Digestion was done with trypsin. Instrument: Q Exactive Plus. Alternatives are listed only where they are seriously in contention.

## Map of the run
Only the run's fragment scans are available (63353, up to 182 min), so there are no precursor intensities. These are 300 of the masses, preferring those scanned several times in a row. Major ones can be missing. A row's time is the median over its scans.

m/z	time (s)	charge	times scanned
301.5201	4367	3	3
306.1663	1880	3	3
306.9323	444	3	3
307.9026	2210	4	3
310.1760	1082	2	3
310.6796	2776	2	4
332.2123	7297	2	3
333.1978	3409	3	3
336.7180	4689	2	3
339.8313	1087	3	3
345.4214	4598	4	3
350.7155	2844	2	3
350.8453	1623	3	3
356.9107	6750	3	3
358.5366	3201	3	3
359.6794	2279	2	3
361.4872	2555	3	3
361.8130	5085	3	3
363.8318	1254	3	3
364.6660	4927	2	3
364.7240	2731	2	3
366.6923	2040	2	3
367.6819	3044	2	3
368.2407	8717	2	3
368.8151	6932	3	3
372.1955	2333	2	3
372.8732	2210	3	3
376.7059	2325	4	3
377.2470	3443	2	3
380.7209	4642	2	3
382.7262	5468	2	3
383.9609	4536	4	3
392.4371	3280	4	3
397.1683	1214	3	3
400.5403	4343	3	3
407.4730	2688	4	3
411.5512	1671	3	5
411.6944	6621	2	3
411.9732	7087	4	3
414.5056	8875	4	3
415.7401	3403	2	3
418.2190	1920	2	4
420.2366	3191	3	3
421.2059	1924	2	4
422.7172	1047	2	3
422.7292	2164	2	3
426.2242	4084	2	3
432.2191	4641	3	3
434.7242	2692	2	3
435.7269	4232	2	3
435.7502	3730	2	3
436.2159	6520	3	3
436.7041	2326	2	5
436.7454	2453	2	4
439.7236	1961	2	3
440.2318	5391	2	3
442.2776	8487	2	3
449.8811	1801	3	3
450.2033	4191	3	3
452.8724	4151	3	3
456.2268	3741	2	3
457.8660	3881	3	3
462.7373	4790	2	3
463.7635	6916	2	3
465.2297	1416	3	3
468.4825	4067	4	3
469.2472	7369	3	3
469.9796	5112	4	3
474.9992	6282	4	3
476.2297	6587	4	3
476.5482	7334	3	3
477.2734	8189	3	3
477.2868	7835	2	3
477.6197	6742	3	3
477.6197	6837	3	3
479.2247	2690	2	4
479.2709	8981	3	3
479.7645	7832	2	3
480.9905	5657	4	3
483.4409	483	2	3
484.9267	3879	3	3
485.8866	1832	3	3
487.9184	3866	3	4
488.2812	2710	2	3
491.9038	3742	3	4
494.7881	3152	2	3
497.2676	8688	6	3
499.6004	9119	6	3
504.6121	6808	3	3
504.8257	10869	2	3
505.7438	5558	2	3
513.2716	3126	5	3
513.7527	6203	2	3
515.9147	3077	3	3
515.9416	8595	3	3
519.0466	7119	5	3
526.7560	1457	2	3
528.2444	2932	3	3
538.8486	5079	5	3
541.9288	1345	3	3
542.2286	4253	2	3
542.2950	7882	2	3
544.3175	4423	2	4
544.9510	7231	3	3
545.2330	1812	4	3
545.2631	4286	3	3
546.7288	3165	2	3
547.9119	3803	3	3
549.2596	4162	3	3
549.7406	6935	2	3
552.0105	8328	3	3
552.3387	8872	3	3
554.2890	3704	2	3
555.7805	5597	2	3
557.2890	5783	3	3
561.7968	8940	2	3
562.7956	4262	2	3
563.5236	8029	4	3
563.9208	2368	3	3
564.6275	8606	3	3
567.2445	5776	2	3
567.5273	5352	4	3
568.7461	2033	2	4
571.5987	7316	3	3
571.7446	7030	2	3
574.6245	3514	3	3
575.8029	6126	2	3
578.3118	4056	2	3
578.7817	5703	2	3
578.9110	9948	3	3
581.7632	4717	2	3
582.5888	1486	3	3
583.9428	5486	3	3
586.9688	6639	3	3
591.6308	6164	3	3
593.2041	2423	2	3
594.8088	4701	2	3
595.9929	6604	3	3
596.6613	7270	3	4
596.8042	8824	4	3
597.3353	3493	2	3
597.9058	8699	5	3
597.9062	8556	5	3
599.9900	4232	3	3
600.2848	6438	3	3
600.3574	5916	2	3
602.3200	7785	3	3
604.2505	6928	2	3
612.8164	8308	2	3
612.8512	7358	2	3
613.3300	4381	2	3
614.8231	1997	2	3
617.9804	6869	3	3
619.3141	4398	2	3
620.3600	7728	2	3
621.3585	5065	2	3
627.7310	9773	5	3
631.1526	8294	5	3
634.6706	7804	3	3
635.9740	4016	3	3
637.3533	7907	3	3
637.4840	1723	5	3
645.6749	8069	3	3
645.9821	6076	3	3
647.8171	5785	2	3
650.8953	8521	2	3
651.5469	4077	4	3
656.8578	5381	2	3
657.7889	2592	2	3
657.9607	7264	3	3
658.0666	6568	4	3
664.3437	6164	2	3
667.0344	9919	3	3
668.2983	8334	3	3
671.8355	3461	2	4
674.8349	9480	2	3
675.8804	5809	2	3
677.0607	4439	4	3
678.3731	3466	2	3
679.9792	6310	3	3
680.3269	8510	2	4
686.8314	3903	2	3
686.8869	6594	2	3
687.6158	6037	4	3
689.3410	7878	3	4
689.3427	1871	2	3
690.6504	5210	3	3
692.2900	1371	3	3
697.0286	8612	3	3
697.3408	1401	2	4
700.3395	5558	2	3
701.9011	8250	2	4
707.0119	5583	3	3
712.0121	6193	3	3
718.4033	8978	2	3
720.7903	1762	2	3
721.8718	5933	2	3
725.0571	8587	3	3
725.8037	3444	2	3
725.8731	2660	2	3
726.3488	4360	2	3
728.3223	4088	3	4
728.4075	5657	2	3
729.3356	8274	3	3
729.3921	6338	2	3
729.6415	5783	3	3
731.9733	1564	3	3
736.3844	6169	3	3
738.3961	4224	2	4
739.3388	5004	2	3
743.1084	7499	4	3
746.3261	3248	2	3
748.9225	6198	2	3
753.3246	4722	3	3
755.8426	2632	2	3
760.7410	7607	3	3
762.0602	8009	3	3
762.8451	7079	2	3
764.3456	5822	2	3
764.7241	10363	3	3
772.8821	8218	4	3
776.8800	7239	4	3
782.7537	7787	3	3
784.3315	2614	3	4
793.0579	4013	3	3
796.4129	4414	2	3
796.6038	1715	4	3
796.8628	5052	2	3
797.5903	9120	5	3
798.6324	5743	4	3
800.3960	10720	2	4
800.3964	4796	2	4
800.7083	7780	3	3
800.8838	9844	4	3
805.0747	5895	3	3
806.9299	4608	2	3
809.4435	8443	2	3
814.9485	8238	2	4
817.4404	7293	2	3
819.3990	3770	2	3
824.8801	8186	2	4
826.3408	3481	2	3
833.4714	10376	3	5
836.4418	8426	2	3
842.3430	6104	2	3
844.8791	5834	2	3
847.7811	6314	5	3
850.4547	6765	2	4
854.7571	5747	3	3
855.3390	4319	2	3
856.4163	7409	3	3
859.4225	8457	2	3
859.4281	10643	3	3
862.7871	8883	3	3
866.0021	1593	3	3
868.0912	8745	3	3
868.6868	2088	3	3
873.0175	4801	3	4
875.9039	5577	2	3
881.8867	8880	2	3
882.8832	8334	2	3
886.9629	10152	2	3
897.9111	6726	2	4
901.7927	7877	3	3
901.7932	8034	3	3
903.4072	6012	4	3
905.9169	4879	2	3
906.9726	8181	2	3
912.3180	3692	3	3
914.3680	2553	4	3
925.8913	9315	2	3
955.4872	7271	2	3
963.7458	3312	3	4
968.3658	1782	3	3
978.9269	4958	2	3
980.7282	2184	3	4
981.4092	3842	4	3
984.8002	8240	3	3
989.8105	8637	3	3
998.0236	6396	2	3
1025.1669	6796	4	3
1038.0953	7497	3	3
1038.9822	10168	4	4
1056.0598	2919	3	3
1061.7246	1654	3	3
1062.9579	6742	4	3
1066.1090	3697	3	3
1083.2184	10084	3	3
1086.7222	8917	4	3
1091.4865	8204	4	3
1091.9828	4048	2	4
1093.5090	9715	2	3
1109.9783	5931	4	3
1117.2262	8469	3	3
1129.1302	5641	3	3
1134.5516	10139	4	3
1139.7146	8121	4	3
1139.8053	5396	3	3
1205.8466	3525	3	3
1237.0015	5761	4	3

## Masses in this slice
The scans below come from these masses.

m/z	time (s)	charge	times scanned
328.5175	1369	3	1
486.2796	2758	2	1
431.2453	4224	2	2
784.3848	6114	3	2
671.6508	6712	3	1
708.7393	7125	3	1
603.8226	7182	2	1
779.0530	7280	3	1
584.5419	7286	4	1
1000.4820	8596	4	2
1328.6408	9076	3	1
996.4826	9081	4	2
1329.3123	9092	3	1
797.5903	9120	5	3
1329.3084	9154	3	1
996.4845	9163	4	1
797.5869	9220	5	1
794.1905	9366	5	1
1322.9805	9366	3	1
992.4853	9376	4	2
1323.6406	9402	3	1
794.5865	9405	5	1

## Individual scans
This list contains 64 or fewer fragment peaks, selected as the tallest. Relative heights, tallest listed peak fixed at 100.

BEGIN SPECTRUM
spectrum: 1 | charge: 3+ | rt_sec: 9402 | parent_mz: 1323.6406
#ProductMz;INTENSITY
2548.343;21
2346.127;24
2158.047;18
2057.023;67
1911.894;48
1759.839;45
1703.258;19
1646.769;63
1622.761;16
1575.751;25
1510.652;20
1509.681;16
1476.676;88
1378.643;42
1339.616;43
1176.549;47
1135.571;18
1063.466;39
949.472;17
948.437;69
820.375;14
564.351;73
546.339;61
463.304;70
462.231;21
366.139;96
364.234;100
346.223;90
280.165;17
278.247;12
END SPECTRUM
Fragment ions:
  346.223 b3-H2O
  364.234 b3
  462.231 y3
  463.304 b4
  546.339 b5-H2O
  564.351 b5
  820.375 y6
  948.437 y7
  1063.466 y8
  1135.571 b11
  1176.549 y9
  1339.616 y10
  1378.643 b13
  1476.676 y11
  1509.681 b14
  1575.751 y12
  1622.761 b15
  1646.769 y13
  1759.839 y14
  1911.894 b18
  2057.023 y17
  2158.047 y18
  2346.127 y20
First choice: HLIVTPAGC(cam)GEQN(deam)MIGMTPTVIAVHYLDQTEQWEK via the M+1 peak
ID confidence: more likely than not, 80%
Next best: HLIVTPAGC(cam)GEQ(deam)NMIGMTPTVIAVHYLDQTEQWEK via the M+1 peak (less likely, 10%)

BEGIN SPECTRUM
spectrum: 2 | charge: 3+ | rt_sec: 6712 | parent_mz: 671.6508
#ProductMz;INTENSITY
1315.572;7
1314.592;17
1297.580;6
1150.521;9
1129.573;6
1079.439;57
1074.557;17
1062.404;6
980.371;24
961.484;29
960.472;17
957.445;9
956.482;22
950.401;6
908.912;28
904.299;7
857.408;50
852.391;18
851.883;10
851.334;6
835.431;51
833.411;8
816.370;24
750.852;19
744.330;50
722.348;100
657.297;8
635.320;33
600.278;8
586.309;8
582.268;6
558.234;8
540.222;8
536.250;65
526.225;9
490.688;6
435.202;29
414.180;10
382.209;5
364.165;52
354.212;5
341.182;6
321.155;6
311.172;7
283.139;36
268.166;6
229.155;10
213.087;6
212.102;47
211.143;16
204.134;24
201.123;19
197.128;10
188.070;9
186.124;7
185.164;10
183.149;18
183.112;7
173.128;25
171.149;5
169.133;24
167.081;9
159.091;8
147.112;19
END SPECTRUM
Fragment ions:
  147.112 y1
  169.133 a2
  173.128 internal-LS-CO
  183.112 internal-LS-H2O
  186.124 y2-H2O
  197.128 b2
  201.123 internal-LS
  204.134 y2
  212.102 internal-PN
  283.139 internal-PNA
  311.172 b3
  354.212 a4
  364.165 y3
  382.209 b4
  414.180 internal-PNAM
  435.202 y4
  536.250 y5
  582.268 b6-H2O
  600.278 b6
  635.320 y6
  722.348 y7
  750.852 y14++
  816.370 y15++
  835.431 y8
  851.883 y16++
  852.391 y16++ iso1
  908.912 y17++
  950.401 b9
  957.445 y18++
  1062.404 b10-NH3
  1079.439 b10
  1297.580 y12-NH3
  1314.592 y12
First choice: VPNAMSVNDEVLSVTAC(cam)GK + a sodium ion in place of a proton (+21.982 Da) (site open)
ID confidence: highly likely, 90%

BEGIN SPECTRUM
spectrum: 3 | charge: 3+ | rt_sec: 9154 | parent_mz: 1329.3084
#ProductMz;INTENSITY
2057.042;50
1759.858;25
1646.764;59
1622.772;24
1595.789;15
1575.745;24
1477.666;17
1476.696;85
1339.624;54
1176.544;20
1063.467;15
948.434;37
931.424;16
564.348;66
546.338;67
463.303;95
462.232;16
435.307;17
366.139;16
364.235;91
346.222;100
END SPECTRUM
Fragment ions:
  346.222 b3-H2O
  364.235 b3
  435.307 a4
  462.232 y3
  463.303 b4
  546.338 b5-H2O
  564.348 b5
  931.424 y7-NH3
  948.434 y7
  1063.467 y8
  1176.544 y9
  1339.624 y10
  1476.696 y11
  1575.745 y12
  1646.764 y13
  1759.858 y14
  2057.042 y17
First choice: HLIVTPAGC(cam)GEQN(deam)M(ox)IGMTPTVIAVHYLDQTEQWEK via the M+2 peak
ID confidence: less likely, 35%
Next best: HLIVTPAGC(cam)GEQNM(ox)IGMTPTVIAVHYLDQTEQWEK via the M+3 peak (less likely, 30%); HLIVTPAGC(cam)GEQNMIGM(ox)TPTVIAVHYLDQTEQWEK via the M+3 peak (less likely, 15%); HLIVTPAGC(cam)GEQ(deam)NM(ox)IGMTPTVIAVHYLDQTEQWEK via the M+2 peak (less likely, 10%)

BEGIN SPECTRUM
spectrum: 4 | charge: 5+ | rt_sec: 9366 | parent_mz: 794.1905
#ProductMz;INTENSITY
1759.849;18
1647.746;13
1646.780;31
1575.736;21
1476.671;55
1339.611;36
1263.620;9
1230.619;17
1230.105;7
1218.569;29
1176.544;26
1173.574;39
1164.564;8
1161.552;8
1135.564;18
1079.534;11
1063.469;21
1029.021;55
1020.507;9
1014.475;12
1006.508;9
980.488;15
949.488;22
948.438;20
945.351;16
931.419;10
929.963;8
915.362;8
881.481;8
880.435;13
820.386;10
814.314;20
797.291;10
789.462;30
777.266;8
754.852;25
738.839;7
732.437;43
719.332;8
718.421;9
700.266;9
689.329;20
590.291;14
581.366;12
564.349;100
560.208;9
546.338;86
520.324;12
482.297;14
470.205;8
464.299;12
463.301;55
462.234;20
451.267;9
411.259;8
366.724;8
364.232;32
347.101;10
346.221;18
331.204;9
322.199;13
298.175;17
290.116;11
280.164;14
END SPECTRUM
Fragment ions:
  280.164 internal-VTP-H2O
  290.116 internal-GMT
  298.175 internal-VTP
  322.199 b6-H2O++
  331.204 b6++
  346.221 b3-H2O
  347.101 internal-C(cam)GE
  364.232 b3
  366.724 b7++
  411.259 internal-IVTP
  462.234 y3
  463.301 b4
  482.297 internal-PTVIA
  546.338 b5-H2O
  564.349 b5
  581.366 internal-PTVIAV
  590.291 y4
  689.329 b13++
  719.332 y5
  732.437 b7
  738.839 y11++
  754.852 b14++
  789.462 b8
  820.386 y6
  880.435 y14++
  929.963 y15++
  931.419 y7-NH3
  948.438 y7
  949.488 b9
  980.488 y16++
  1006.508 b10
  1020.507 y17-NH3++
  1029.021 y17++
  1063.469 y8
  1079.534 y18++
  1135.564 b11
  1164.564 y20-H2O++
  1173.574 y20++
  1176.544 y9
  1230.105 y21++
  1263.620 b12
  1339.611 y10
  1476.671 y11
  1575.736 y12
  1646.780 y13
  1759.849 y14
First choice: HLIVTPAGC(cam)GEQNMIGMTPTVIAVHYLDQTEQWEK
ID confidence: almost certain, 99%

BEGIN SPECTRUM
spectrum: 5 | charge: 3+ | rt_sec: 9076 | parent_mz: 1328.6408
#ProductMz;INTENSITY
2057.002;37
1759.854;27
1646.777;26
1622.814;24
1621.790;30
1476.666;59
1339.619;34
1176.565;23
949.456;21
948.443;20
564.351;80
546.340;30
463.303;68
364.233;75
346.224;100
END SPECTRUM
Fragment ions:
  346.224 b3-H2O
  364.233 b3
  463.303 b4
  546.340 b5-H2O
  564.351 b5
  948.443 y7
  1176.565 y9
  1339.619 y10
  1476.666 y11
  1621.790 b15
  1646.777 y13
  1759.854 y14
First choice: HLIVTPAGC(cam)GEQNMIGM(ox)TPTVIAVHYLDQTEQWEK via the M+1 peak
ID confidence: about even, 50%
Next best: HLIVTPAGC(cam)GEQNM(ox)IGMTPTVIAVHYLDQTEQWEK via the M+1 peak (less likely, 30%); HLIVTPAGC(cam)GEQN(deam)MIGM(ox)TPTVIAVHYLDQTEQWEK (less likely, 5%); another sequence or form (less likely, 15%)

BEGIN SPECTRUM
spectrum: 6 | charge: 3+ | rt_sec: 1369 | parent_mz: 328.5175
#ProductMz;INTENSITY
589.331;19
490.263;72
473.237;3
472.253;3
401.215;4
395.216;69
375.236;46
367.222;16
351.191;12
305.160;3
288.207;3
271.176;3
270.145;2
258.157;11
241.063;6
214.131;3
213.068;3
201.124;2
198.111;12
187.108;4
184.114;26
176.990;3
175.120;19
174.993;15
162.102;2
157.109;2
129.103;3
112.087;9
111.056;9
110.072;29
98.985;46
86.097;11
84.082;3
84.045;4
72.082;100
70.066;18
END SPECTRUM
Fragment ions:
  72.082 imm V
  86.097 imm L/I
  110.072 imm H
  112.087 imm R-NH3
  157.109 y1-H2O
  175.120 y1
  198.111 b3++
  201.124 internal-SL
  258.157 b2
  271.176 y2-NH3
  288.207 y2
  305.160 b5++
  367.222 a3
  375.236 y3
  395.216 b3
  472.253 y4-H2O
  473.237 y4-NH3
  490.263 y4
  589.331 y5
First choice: RTHVDSLR
ID confidence: almost certain, 99%

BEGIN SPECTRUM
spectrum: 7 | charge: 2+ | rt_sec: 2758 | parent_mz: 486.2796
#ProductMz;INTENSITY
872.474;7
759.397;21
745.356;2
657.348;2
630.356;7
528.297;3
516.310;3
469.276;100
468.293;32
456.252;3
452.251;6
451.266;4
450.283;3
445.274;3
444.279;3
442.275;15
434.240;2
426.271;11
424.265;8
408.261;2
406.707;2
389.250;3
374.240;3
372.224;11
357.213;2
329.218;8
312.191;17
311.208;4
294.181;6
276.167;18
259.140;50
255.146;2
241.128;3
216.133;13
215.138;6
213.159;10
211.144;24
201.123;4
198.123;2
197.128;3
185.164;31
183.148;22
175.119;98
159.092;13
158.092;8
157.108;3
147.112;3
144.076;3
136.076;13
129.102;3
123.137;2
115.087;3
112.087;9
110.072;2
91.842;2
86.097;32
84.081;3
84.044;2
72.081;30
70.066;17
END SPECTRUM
Fragment ions:
  72.081 imm V
  84.044 imm E-H2O
  84.081 imm K-NH3
  86.097 imm L/I
  129.102 y1-H2O
  147.112 y1
  185.164 a2
  213.159 b2
  357.213 y3-NH3
  374.240 y3
  445.274 y4
  456.252 b4
  516.310 y5
  630.356 y6
  759.397 y7
  872.474 y8
First choice: VLENAANIK
ID confidence: almost certain, 99%

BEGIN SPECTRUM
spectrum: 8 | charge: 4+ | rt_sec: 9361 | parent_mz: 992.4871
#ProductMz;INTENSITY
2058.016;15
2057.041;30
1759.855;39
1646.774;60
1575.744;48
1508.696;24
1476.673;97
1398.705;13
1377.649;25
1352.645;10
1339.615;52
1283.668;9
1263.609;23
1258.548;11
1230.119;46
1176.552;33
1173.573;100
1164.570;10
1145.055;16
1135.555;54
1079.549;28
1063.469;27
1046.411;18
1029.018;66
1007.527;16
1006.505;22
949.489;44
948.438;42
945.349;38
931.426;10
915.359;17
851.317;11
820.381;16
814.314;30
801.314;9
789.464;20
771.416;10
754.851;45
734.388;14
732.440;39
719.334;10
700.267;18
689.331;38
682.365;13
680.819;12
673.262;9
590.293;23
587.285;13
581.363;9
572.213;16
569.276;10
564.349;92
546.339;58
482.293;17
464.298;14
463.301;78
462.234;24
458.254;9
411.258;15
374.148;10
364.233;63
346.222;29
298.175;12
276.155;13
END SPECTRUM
The same neutral mass as scan 4, in a different charge state and at about the same time. Shared peaks include scan 4's y11, y12, y13, y14, y17++, y18++, y20++ and y21++.
Fragment ions:
  276.155 y2
  298.175 internal-VTP
  346.222 b3-H2O
  364.233 b3
  374.148 internal-QNM
  411.258 internal-IVTP
  462.234 y3
  463.301 b4
  482.293 internal-PTVIA
  546.339 b5-H2O
  564.349 b5
  572.213 internal-PAGC(cam)GE
  581.363 internal-PTVIAV
  587.285 y14+++
  590.293 y4
  680.819 b13-NH3++
  689.331 b13++
  719.334 y5
  732.440 b7
  754.851 b14++
  789.464 b8
  820.381 y6
  948.438 y7
  949.489 b9
  1006.505 b10
  1029.018 y17++
  1063.469 y8
  1079.549 y18++
  1135.555 b11
  1145.055 y19++
  1164.570 y20-H2O++
  1173.573 y20++
  1176.552 y9
  1230.119 y21++
  1263.609 b12
  1339.615 y10
  1352.645 y23++
  1377.649 b13
  1476.673 y11
  1508.696 b14
  1575.744 y12
  1646.774 y13
  1759.855 y14
  2057.041 y17
First choice: HLIVTPAGC(cam)GEQNMIGMTPTVIAVHYLDQTEQWEK
ID confidence: almost certain, 99%

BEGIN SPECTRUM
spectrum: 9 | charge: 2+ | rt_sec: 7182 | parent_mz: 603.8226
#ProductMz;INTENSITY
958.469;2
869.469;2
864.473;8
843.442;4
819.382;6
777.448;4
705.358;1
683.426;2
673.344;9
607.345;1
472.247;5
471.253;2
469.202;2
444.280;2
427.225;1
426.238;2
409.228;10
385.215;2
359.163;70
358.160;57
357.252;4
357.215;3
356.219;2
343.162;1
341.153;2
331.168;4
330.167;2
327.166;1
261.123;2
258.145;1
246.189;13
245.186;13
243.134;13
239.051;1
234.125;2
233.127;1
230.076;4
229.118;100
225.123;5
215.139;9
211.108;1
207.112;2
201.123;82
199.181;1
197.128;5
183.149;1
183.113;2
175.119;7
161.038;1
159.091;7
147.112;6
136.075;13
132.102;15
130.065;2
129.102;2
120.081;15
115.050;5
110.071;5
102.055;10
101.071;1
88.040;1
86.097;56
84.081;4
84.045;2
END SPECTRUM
Fragment ions:
  84.081 imm K-NH3
  86.097 imm L/I
  88.040 imm D
  115.050 b1
  129.102 y1-H2O
  136.075 imm Y
  147.112 y1
  230.076 b2
  343.162 b3
  357.252 y3
  444.280 y4
  469.202 b5-H2O
  607.345 y5
  777.448 y7
  864.473 y8
First choice: (carb)-ADLSGLYSPIK
ID confidence: more likely than not, 75%
Next best: another sequence or form (less likely, 25%)

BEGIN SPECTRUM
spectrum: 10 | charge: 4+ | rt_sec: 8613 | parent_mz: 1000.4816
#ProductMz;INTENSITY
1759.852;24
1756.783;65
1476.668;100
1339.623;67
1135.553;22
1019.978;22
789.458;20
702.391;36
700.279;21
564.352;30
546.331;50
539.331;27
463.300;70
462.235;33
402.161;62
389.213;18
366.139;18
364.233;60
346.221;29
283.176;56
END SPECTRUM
Relative to scan 8, the neutral mass is about 31.98 Da heavier. Recurring here: scan 8's b4, b5, b8, b11, y3, y10, y11 and y14.
Fragment ions:
  346.221 b3-H2O
  364.233 b3
  462.235 y3
  463.300 b4
  546.331 b5-H2O
  564.352 b5
  789.458 b8
  1135.553 b11
  1339.623 y10
  1476.668 y11
  1759.852 y14
First choice: HLIVTPAGC(cam)GEQNM(ox)IGM(ox)TPTVIAVHYLDQTEQWEK
ID confidence: highly likely, 90%

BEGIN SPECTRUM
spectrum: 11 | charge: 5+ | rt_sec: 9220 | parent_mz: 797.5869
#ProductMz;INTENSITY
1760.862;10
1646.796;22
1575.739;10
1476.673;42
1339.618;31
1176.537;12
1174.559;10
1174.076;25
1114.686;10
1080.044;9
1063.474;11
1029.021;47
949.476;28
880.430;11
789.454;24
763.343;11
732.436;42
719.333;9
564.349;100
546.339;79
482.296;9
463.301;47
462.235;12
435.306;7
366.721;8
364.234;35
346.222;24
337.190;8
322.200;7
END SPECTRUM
Fragment ions:
  322.200 b6-H2O++
  346.222 b3-H2O
  364.234 b3
  366.721 b7++
  435.306 a4
  462.235 y3
  463.301 b4
  482.296 internal-PTVIA
  546.339 b5-H2O
  564.349 b5
  719.333 y5
  732.436 b7
  763.343 b14++
  789.454 b8
  880.430 y14++
  949.476 b9
  1029.021 y17++
  1063.474 y8
  1174.559 y31+++
  1176.537 y9
  1339.618 y10
  1476.673 y11
  1575.739 y12
  1646.796 y13
First choice: HLIVTPAGC(cam)GEQN(deam)M(ox)IGMTPTVIAVHYLDQTEQWEK
ID confidence: about even, 40%
Next best: HLIVTPAGC(cam)GEQNM(ox)IGMTPTVIAVHYLDQTEQWEK via the M+1 peak (less likely, 20%); HLIVTPAGC(cam)GEQNMIGM(ox)TPTVIAVHYLDQTEQWEK via the M+1 peak (less likely, 20%); HLIVTPAGC(cam)GEQ(deam)NM(ox)IGMTPTVIAVHYLDQTEQWEK (less likely, 10%)

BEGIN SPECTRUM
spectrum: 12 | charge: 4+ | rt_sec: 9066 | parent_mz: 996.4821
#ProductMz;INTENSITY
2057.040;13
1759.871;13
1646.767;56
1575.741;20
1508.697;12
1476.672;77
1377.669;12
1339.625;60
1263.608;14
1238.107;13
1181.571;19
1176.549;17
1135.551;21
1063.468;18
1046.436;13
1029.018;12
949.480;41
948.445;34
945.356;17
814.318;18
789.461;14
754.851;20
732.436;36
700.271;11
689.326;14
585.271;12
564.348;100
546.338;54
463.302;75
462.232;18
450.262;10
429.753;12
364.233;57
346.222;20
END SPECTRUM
Relative to scan 10, this peptide measures about 16.00 Da lighter. The peaks in common include scan 10's b4, b5, b8, b11, y3, y10, y11 and y14.
Fragment ions:
  346.222 b3-H2O
  364.233 b3
  462.232 y3
  463.302 b4
  546.338 b5-H2O
  564.348 b5
  689.326 b13++
  732.436 b7
  754.851 b14++
  789.461 b8
  948.445 y7
  949.480 b9
  1029.018 y17++
  1046.436 y8-NH3
  1063.468 y8
  1135.551 b11
  1176.549 y9
  1181.571 y20++
  1238.107 y21++
  1263.608 b12
  1339.625 y10
  1377.669 b13
  1476.672 y11
  1508.697 b14
  1575.741 y12
  1646.767 y13
  1759.871 y14
  2057.040 y17
First choice: HLIVTPAGC(cam)GEQNMIGM(ox)TPTVIAVHYLDQTEQWEK
ID confidence: almost certain, 99%

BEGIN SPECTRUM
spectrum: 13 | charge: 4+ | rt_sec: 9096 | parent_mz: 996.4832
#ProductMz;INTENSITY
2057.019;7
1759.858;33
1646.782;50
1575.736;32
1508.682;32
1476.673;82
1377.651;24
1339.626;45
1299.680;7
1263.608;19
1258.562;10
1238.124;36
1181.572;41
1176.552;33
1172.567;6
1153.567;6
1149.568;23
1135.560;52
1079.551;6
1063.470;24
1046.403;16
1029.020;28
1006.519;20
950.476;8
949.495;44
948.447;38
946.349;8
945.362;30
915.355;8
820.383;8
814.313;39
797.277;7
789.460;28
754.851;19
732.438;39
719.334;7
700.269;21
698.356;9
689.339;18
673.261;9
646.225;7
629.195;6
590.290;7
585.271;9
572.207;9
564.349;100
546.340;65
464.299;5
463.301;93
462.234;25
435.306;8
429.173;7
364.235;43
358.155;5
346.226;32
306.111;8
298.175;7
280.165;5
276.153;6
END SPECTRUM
The same precursor as scan 12. Shared peaks include scan 12's y11, y12, y13, y14, y17, y17++, y20++ and y21++.
Fragment ions:
  276.153 y2
  280.165 internal-VTP-H2O
  298.175 internal-VTP
  306.111 internal-GM(ox)T
  346.226 b3-H2O
  364.235 b3
  429.173 internal-GEQN
  435.306 a4
  462.234 y3
  463.301 b4
  546.340 b5-H2O
  564.349 b5
  590.290 y4
  689.339 b13++
  719.334 y5
  732.438 b7
  754.851 b14++
  789.460 b8
  820.383 y6
  948.447 y7
  949.495 b9
  1006.519 b10
  1029.020 y17++
  1063.470 y8
  1079.551 y18++
  1135.560 b11
  1149.568 y20-CH4SO++
  1172.567 y20-H2O++
  1176.552 y9
  1181.572 y20++
  1238.124 y21++
  1263.608 b12
  1339.626 y10
  1377.651 b13
  1476.673 y11
  1508.682 b14
  1575.736 y12
  1646.782 y13
  1759.858 y14
  2057.019 y17
First choice: HLIVTPAGC(cam)GEQNMIGM(ox)TPTVIAVHYLDQTEQWEK
ID confidence: almost certain, 99%

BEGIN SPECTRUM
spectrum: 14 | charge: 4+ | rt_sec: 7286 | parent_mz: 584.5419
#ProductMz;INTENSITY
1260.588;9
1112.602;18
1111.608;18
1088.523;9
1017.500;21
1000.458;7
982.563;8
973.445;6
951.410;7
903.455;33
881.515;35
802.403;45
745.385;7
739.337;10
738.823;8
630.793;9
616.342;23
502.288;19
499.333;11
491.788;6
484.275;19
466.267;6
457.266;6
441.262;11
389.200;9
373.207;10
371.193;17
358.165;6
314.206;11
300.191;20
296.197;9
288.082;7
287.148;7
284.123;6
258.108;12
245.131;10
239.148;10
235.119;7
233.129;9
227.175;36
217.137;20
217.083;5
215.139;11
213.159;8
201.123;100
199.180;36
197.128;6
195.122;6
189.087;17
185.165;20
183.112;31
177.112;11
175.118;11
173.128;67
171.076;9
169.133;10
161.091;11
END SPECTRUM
Fragment ions:
  161.091 a2
  171.076 b2-H2O
  189.087 b2
  258.108 b3-H2O
  288.082 internal-DGD
  296.197 internal-SII-H2O
  314.206 internal-SII
  371.193 b4-H2O
  373.207 y3
  389.200 b4
  484.275 b5-H2O
  502.288 b5
  616.342 y5
  630.793 y12++
  738.823 y14++
  745.385 y6
  802.403 y7
  903.455 y8
  973.445 b19-NH3++
  1000.458 y9-NH3
  1017.500 y9
  1088.523 y10
  1260.588 y12
First choice: STSIIIMLTDGDANTGESRPEK
ID confidence: almost certain, 99%

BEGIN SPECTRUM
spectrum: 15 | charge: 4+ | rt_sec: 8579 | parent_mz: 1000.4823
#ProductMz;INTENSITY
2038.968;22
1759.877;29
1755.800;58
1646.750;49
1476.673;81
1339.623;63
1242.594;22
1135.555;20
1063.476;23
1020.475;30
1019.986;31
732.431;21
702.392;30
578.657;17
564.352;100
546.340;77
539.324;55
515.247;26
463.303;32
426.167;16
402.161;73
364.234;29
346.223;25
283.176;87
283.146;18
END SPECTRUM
The same precursor as scan 10. Recurring here: that scan's b3, b4, b5, b11, y10, y11 and y14.
Fragment ions:
  346.223 b3-H2O
  364.234 b3
  463.303 b4
  546.340 b5-H2O
  564.352 b5
  732.431 b7
  1020.475 b19++
  1063.476 y8
  1135.555 b11
  1339.623 y10
  1476.673 y11
  1759.877 y14
First choice: HLIVTPAGC(cam)GEQNM(ox)IGM(ox)TPTVIAVHYLDQTEQWEK
ID confidence: highly likely, 90%

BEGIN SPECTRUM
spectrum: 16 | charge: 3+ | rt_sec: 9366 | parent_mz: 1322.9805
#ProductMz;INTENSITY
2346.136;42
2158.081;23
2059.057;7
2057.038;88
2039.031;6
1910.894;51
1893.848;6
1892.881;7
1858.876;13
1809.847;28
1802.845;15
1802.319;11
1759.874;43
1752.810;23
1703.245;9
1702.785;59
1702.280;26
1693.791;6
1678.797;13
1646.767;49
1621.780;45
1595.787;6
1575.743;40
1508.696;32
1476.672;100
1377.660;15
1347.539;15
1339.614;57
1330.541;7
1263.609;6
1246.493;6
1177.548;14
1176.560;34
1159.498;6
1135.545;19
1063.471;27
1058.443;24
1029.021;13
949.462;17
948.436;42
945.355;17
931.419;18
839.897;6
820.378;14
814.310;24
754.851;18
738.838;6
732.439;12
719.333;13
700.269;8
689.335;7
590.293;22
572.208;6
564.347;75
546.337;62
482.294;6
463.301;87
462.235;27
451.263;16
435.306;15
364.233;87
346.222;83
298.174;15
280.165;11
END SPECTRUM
Same neutral mass as scan 8, in a different charge state and at about the same time. The peaks in common include scan 8's y9, y10, y11, y12, y13, y14, y17 and y17++.
Fragment ions:
  280.165 internal-VTP-H2O
  298.174 internal-VTP
  346.222 b3-H2O
  364.233 b3
  435.306 a4
  462.235 y3
  463.301 b4
  482.294 internal-PTVIA
  546.337 b5-H2O
  564.347 b5
  572.208 internal-PAGC(cam)GE
  590.293 y4
  689.335 b13++
  719.333 y5
  732.439 b7
  738.838 y11++
  754.851 b14++
  820.378 y6
  839.897 b16++
  931.419 y7-NH3
  948.436 y7
  1029.021 y17++
  1063.471 y8
  1135.545 b11
  1176.560 y9
  1263.609 b12
  1339.614 y10
  1377.660 b13
  1476.672 y11
  1508.696 b14
  1575.743 y12
  1621.780 b15
  1646.767 y13
  1678.797 b16
  1693.791 y30-NH3++
  1702.280 y30++
  1702.785 y30++ iso1
  1752.810 y31++
  1759.874 y14
  1802.319 y32++
  1809.847 b17
  1858.876 y33++
  1892.881 b18-H2O
  1893.848 b18-NH3
  1910.894 b18
  2039.031 y17-H2O
  2057.038 y17
  2158.081 y18
  2346.136 y20
First choice: HLIVTPAGC(cam)GEQNMIGMTPTVIAVHYLDQTEQWEK
ID confidence: almost certain, 99%

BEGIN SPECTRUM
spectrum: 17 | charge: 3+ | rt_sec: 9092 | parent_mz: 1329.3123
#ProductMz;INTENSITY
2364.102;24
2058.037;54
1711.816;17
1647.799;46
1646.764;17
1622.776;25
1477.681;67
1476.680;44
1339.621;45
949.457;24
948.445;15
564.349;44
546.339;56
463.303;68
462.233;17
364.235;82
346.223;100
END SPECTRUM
Fragment ions:
  346.223 b3-H2O
  364.235 b3
  462.233 y3
  463.303 b4
  546.339 b5-H2O
  564.349 b5
  948.445 y7
  1339.621 y10
  1476.680 y11
  1477.681 y11 iso1
  1646.764 y13
First choice: HLIVTPAGC(cam)GEQNM(ox)IGMTPTVIAVHYLDQTEQWEK via the M+3 peak
ID confidence: less likely, 30%
Next best: HLIVTPAGC(cam)GEQNMIGM(ox)TPTVIAVHYLDQTEQWEK via the M+3 peak (less likely, 25%); another sequence or form (about even, 45%)

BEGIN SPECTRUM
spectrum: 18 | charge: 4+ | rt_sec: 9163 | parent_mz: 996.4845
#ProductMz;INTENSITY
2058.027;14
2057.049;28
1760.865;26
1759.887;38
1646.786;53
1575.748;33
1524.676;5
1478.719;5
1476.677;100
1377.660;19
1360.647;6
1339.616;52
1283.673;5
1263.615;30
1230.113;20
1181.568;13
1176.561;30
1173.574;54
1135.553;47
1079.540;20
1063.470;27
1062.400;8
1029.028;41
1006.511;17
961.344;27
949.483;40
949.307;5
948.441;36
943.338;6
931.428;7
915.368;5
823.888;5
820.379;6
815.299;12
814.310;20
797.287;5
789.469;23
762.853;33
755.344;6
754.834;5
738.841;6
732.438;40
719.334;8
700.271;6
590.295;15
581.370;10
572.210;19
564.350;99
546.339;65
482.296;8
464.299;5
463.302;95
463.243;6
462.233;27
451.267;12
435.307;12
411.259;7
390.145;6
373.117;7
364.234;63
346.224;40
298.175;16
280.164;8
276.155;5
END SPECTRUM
The same precursor as scan 13. A modification may sit on another residue here, which would move the fragments between the two sites. The peaks in common include scan 13's y10, y11, y12, y13, y14, y17, y17++ and y18++.
Fragment ions:
  276.155 y2
  280.164 internal-VTP-H2O
  298.175 internal-VTP
  346.224 b3-H2O
  364.234 b3
  390.145 internal-QNM(ox)
  411.259 internal-IVTP
  435.307 a4
  462.233 y3
  463.302 b4
  482.296 internal-PTVIA
  546.339 b5-H2O
  564.350 b5
  572.210 internal-PAGC(cam)GE
  590.295 y4
  719.334 y5
  732.438 b7
  738.841 y11++
  762.853 b14++
  789.469 b8
  820.379 y6
  823.888 y13++
  931.428 y7-NH3
  948.441 y7
  949.483 b9
  1006.511 b10
  1029.028 y17++
  1063.470 y8
  1079.540 y18++
  1135.553 b11
  1173.574 y20++
  1176.561 y9
  1230.113 y21++
  1263.615 b12
  1339.616 y10
  1360.647 y23++
  1377.660 b13
  1476.677 y11
  1524.676 b14
  1575.748 y12
  1646.786 y13
  1759.887 y14
  2057.049 y17
First choice: HLIVTPAGC(cam)GEQNM(ox)IGMTPTVIAVHYLDQTEQWEK
ID confidence: almost certain, 98%

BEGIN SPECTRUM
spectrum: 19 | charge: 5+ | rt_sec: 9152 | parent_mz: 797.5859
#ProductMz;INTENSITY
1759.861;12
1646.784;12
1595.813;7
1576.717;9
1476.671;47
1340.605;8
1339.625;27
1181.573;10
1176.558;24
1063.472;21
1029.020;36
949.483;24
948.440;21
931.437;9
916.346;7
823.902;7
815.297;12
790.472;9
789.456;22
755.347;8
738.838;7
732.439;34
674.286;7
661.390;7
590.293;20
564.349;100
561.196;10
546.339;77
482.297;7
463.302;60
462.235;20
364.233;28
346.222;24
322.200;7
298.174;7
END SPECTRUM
Compared with scan 18, the neutral mass is about 0.98 Da heavier. Shared peaks include that scan's y9, y10, y11, y11++, y13, y13++, y14 and y17++.
Fragment ions:
  298.174 internal-VTP
  322.200 b6-H2O++
  346.222 b3-H2O
  364.233 b3
  462.235 y3
  463.302 b4
  482.297 internal-PTVIA
  546.339 b5-H2O
  564.349 b5
  590.293 y4
  732.439 b7
  738.838 y11++
  755.347 b14++
  789.456 b8
  823.902 y13++
  948.440 y7
  949.483 b9
  1029.020 y17++
  1063.472 y8
  1176.558 y9
  1181.573 y20++
  1339.625 y10
  1476.671 y11
  1646.784 y13
  1759.861 y14
First choice: HLIVTPAGC(cam)GEQN(deam)MIGM(ox)TPTVIAVHYLDQTEQWEK
ID confidence: more likely than not, 65%
Next best: HLIVTPAGC(cam)GEQ(deam)NMIGM(ox)TPTVIAVHYLDQTEQWEK (less likely, 20%); another sequence or form (less likely, 15%)

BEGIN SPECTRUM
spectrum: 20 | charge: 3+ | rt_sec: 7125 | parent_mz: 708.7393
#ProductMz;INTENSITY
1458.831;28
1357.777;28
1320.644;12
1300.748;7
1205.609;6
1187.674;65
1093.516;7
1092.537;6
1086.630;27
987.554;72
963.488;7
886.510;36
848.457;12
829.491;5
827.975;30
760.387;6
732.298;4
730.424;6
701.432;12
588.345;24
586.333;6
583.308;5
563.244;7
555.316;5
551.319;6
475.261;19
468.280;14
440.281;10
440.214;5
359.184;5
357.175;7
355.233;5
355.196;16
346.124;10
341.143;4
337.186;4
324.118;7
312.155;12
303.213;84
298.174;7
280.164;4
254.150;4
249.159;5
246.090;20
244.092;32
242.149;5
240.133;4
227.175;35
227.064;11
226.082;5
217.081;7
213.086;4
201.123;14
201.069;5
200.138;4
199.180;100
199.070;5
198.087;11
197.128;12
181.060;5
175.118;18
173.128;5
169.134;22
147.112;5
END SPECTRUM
Fragment ions:
  169.134 internal-PV-CO
  173.128 internal-VT-CO
  175.118 y1
  197.128 internal-PV
  199.180 a2
  201.123 internal-VT
  213.086 internal-DP
  227.175 b2
  242.149 internal-IQ
  244.092 internal-QD
  280.164 internal-PVT-H2O
  298.174 internal-PVT
  303.213 y2
  312.155 internal-DPV
  341.143 internal-QDP
  355.196 internal-PVTG
  355.233 b3
  357.175 internal-IQD
  440.214 internal-QDPV
  468.280 internal-PVTGI
  475.261 y4
  588.345 y5
  701.432 y6
  827.975 y16++
  829.491 y7
  886.510 y8
  987.554 y9
  1086.630 y10
  1187.674 y11
  1300.748 y12
  1357.777 y13
  1458.831 y14
First choice: LIQDPVTGITVTGQIIGDKR
ID confidence: almost certain, 99%

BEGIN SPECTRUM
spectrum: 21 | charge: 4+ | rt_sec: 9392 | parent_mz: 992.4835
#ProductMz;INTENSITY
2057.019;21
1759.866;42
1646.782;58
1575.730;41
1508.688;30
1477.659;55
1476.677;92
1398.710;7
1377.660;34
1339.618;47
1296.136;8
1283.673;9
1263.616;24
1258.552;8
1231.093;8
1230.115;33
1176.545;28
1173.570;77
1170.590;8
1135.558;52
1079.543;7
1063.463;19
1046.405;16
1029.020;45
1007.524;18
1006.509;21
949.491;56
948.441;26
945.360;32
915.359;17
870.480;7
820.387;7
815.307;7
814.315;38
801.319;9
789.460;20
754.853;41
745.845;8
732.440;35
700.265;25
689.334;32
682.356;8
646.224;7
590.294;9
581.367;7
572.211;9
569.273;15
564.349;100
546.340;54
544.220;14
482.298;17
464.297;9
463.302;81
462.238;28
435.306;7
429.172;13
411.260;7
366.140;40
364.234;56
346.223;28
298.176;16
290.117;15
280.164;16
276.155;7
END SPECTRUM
The same neutral mass as scan 4, at another charge and at about the same time. Recurring here: scan 4's y11, y12, y13, y14, y17++, y18++, y20++ and y21++.
Fragment ions:
  276.155 y2
  280.164 internal-VTP-H2O
  290.117 internal-GMT
  298.176 internal-VTP
  346.223 b3-H2O
  364.234 b3
  411.260 internal-IVTP
  429.172 internal-GEQN
  435.306 a4
  462.238 y3
  463.302 b4
  482.298 internal-PTVIA
  546.340 b5-H2O
  564.349 b5
  572.211 internal-PAGC(cam)GE
  581.367 internal-PTVIAV
  590.294 y4
  689.334 b13++
  732.440 b7
  745.845 b14-H2O++
  754.853 b14++
  789.460 b8
  820.387 y6
  948.441 y7
  949.491 b9
  1006.509 b10
  1029.020 y17++
  1063.463 y8
  1079.543 y18++
  1135.558 b11
  1173.570 y20++
  1176.545 y9
  1230.115 y21++
  1263.616 b12
  1339.618 y10
  1377.660 b13
  1476.677 y11
  1508.688 b14
  1575.730 y12
  1646.782 y13
  1759.866 y14
  2057.019 y17
First choice: HLIVTPAGC(cam)GEQNMIGMTPTVIAVHYLDQTEQWEK
ID confidence: almost certain, 99%

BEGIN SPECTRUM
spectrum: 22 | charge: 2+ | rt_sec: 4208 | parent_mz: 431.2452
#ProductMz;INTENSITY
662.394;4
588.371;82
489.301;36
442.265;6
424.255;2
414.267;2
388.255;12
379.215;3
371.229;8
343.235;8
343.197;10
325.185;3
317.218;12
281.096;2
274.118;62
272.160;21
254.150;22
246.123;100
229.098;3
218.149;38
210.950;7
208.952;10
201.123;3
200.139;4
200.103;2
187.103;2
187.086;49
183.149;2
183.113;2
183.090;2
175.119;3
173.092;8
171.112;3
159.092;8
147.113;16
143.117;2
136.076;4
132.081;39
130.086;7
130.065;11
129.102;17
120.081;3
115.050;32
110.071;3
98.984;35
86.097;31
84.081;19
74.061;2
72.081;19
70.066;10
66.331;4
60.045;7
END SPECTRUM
Fragment ions:
  60.045 a1
  72.081 imm V
  74.061 imm T
  84.081 imm K-NH3
  129.102 y1-H2O
  130.086 y1-NH3
  143.117 internal-AV-CO
  147.113 y1
  159.092 imm W
  171.112 internal-AV
  173.092 internal-TA
  200.139 y2-H2O
  201.123 y2-NH3
  218.149 y2
  246.123 a2
  254.150 internal-VTA-H2O
  272.160 internal-VTA
  274.118 b2
  317.218 y3
  343.197 internal-TAVA
  371.229 y4-NH3
  379.215 y7-NH3++
  388.255 y4
  489.301 y5
  588.371 y6
First choice: SWVTAVAK
ID confidence: almost certain, 99%

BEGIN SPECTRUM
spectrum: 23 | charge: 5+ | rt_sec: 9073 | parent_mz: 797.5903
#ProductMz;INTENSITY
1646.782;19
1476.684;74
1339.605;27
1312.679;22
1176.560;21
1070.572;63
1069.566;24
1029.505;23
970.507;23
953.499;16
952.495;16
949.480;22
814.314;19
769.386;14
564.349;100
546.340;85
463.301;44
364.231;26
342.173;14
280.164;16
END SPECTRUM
Fragment ions:
  364.231 b3
  463.301 b4
  546.340 b5-H2O
  564.349 b5
  949.480 b9
  1176.560 y9
  1339.605 y10
  1476.684 y11
  1646.782 y13
First choice: HLIVTPAGC(cam)GEQNM(ox)IGMTPTVIAVHYLDQTEQWEK via the M+1 peak
ID confidence: less likely, 30%
Next best: HLIVTPAGC(cam)GEQNMIGM(ox)TPTVIAVHYLDQTEQWEK via the M+1 peak (less likely, 30%); another sequence or form (about even, 40%)

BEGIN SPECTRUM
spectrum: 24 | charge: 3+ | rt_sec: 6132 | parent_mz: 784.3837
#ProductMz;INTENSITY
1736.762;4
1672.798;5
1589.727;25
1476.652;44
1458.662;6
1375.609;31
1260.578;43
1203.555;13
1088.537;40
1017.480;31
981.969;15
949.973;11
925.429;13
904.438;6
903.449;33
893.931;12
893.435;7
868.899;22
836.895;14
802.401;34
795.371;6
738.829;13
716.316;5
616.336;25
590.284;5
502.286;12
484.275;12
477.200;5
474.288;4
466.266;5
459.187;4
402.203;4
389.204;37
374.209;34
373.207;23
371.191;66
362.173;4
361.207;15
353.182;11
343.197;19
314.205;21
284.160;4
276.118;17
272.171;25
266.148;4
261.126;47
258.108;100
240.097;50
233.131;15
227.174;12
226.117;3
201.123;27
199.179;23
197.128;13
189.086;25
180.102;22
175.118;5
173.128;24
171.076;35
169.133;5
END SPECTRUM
Compared with scan 14, this peptide measures about 15.99 Da heavier. The peaks in common include scan 14's y3, y5, y7, y8, y9, y10, y12 and y14++.
Fragment ions:
  171.076 b2-H2O
  173.128 internal-SI-CO
  189.086 b2
  199.179 internal-II-CO
  201.123 internal-SI
  227.174 internal-II
  233.131 internal-IM(ox)-CO
  258.108 b3-H2O
  261.126 internal-IM(ox)
  276.118 b3
  314.205 internal-SII
  361.207 a4
  362.173 internal-M(ox)LT
  371.191 b4-H2O
  373.207 y3
  374.209 internal-IIM(ox)
  389.204 b4
  474.288 a5
  477.200 internal-M(ox)LTD
  484.275 b5-H2O
  502.286 b5
  616.336 y5
  738.829 y14++
  795.371 y15++
  802.401 y7
  836.895 y16-CH4SO++
  868.899 y16++
  893.435 y17-CH4SO++
  893.931 y17-CH4SO++ iso1
  903.449 y8
  925.429 y17++
  949.973 y18-CH4SO++
  981.969 y18++
  1017.480 y9
  1088.537 y10
  1203.555 y11
  1260.578 y12
  1375.609 y13
  1476.652 y14
  1589.727 y15
  1736.762 y16
First choice: STSIIIM(ox)LTDGDANTGESRPEK
ID confidence: almost certain, 99%

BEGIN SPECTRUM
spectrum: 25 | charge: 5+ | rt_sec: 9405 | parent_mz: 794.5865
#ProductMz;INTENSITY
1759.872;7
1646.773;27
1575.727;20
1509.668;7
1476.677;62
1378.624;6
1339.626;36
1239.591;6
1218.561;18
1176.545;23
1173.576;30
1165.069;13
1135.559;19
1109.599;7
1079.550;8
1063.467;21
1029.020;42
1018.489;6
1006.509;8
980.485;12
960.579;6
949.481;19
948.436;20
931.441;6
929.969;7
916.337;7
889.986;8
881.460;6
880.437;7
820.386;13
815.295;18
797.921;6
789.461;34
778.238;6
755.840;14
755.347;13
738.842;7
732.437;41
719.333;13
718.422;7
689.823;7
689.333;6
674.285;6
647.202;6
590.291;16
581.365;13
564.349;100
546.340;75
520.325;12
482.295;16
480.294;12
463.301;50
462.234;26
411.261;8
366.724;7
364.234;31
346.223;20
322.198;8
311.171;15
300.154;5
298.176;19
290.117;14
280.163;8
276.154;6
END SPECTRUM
Fragment ions:
  276.154 y2
  280.163 internal-VTP-H2O
  290.117 internal-GMT
  298.176 internal-VTP
  300.154 internal-TPT
  322.198 b6-H2O++
  346.223 b3-H2O
  364.234 b3
  366.724 b7++
  411.261 internal-IVTP
  462.234 y3
  463.301 b4
  482.295 internal-PTVIA
  546.340 b5-H2O
  564.349 b5
  581.365 internal-PTVIAV
  590.291 y4
  689.823 b13++
  719.333 y5
  732.437 b7
  738.842 y11++
  755.347 b14++
  789.461 b8
  820.386 y6
  880.437 y14++
  929.969 y15++
  931.441 b26+++
  948.436 y7
  949.481 b9
  980.485 y16++
  1006.509 b10
  1029.020 y17++
  1063.467 y8
  1079.550 y18++
  1135.559 b11
  1165.069 y20-NH3++
  1173.576 y20++
  1176.545 y9
  1339.626 y10
  1378.624 b13
  1476.677 y11
  1509.668 b14
  1575.727 y12
  1646.773 y13
  1759.872 y14
First choice: HLIVTPAGC(cam)GEQN(deam)MIGMTPTVIAVHYLDQTEQWEK via the M+1 peak
ID confidence: more likely than not, 70%
Next best: HLIVTPAGC(cam)GEQ(deam)NMIGMTPTVIAVHYLDQTEQWEK via the M+1 peak (less likely, 20%)

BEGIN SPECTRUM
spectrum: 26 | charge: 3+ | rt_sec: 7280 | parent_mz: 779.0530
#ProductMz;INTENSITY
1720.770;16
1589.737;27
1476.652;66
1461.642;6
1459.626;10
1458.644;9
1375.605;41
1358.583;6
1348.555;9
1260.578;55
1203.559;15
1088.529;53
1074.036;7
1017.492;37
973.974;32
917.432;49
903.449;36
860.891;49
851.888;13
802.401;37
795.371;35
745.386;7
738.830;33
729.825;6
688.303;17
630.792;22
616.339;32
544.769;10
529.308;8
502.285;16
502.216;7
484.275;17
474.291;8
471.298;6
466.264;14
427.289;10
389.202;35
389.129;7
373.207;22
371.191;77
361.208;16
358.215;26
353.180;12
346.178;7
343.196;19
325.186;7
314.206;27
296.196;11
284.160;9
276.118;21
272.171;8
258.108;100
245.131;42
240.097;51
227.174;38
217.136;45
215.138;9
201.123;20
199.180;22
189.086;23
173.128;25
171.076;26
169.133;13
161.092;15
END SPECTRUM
Same neutral mass as scan 14, in a different charge state and at about the same time. The peaks in common include that scan's y6, y7, y8, y9, y10, y12, y12++ and y14++.
Fragment ions:
  161.092 a2
  171.076 b2-H2O
  173.128 internal-SI-CO
  189.086 b2
  199.180 internal-II-CO
  201.123 internal-SI
  215.138 internal-LT
  217.136 internal-IM-CO
  227.174 internal-II
  245.131 internal-IM
  258.108 b3-H2O
  276.118 b3
  296.196 internal-SII-H2O
  314.206 internal-SII
  346.178 internal-MLT
  358.215 internal-IIM
  361.208 a4
  371.191 b4-H2O
  373.207 y3
  389.129 internal-TDGD
  389.202 b4
  427.289 internal-SIII
  471.298 internal-IIIM
  474.291 a5
  484.275 b5-H2O
  502.285 b5
  529.308 y4
  544.769 y10++
  616.339 y5
  630.792 y12++
  688.303 y13++
  729.825 y14-H2O++
  738.830 y14++
  745.386 y6
  795.371 y15++
  802.401 y7
  851.888 y16-H2O++
  860.891 y16++
  903.449 y8
  917.432 y17++
  973.974 y18++
  1017.492 y9
  1074.036 y20++
  1088.529 y10
  1203.559 y11
  1260.578 y12
  1358.583 y13-NH3
  1375.605 y13
  1458.644 y14-H2O
  1459.626 y14-NH3
  1476.652 y14
  1589.737 y15
  1720.770 y16
First choice: STSIIIMLTDGDANTGESRPEK
ID confidence: almost certain, 99%

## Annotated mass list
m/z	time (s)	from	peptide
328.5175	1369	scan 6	RTHVDSLR
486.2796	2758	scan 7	VLENAANIK
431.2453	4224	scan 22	SWVTAVAK
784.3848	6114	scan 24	STSIIIM(ox)LTDGDANTGESRPEK
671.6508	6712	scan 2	VPNAMSVNDEVLSVTAC(cam)GK with a sodium ion in place of a proton (+21.982 Da); the site is not settled
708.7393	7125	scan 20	LIQDPVTGITVTGQIIGDKR
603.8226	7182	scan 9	(carb)-ADLSGLYSPIK (uncertain)
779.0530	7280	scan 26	STSIIIMLTDGDANTGESRPEK
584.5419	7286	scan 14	STSIIIMLTDGDANTGESRPEK
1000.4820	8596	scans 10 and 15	HLIVTPAGC(cam)GEQNM(ox)IGM(ox)TPTVIAVHYLDQTEQWEK
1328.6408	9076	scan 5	HLIVTPAGC(cam)GEQNMIGM(ox)TPTVIAVHYLDQTEQWEK via the M+1 peak (modification uncertain)
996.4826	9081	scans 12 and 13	HLIVTPAGC(cam)GEQNMIGM(ox)TPTVIAVHYLDQTEQWEK
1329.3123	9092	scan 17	HLIVTPAGC(cam)GEQNM(ox)IGMTPTVIAVHYLDQTEQWEK via the M+3 peak (only a guess)
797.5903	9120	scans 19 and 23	HLIVTPAGC(cam)GEQN(deam)MIGM(ox)TPTVIAVHYLDQTEQWEK (uncertain)
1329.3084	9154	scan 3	HLIVTPAGC(cam)GEQN(deam)M(ox)IGMTPTVIAVHYLDQTEQWEK via the M+2 peak (modification uncertain)
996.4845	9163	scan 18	HLIVTPAGC(cam)GEQNM(ox)IGMTPTVIAVHYLDQTEQWEK
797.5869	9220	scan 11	HLIVTPAGC(cam)GEQN(deam)M(ox)IGMTPTVIAVHYLDQTEQWEK (modification uncertain)
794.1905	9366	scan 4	HLIVTPAGC(cam)GEQNMIGMTPTVIAVHYLDQTEQWEK
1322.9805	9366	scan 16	HLIVTPAGC(cam)GEQNMIGMTPTVIAVHYLDQTEQWEK
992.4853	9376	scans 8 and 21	HLIVTPAGC(cam)GEQNMIGMTPTVIAVHYLDQTEQWEK
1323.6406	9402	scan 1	HLIVTPAGC(cam)GEQN(deam)MIGMTPTVIAVHYLDQTEQWEK via the M+1 peak (uncertain)
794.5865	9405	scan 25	HLIVTPAGC(cam)GEQN(deam)MIGMTPTVIAVHYLDQTEQWEK via the M+1 peak (uncertain)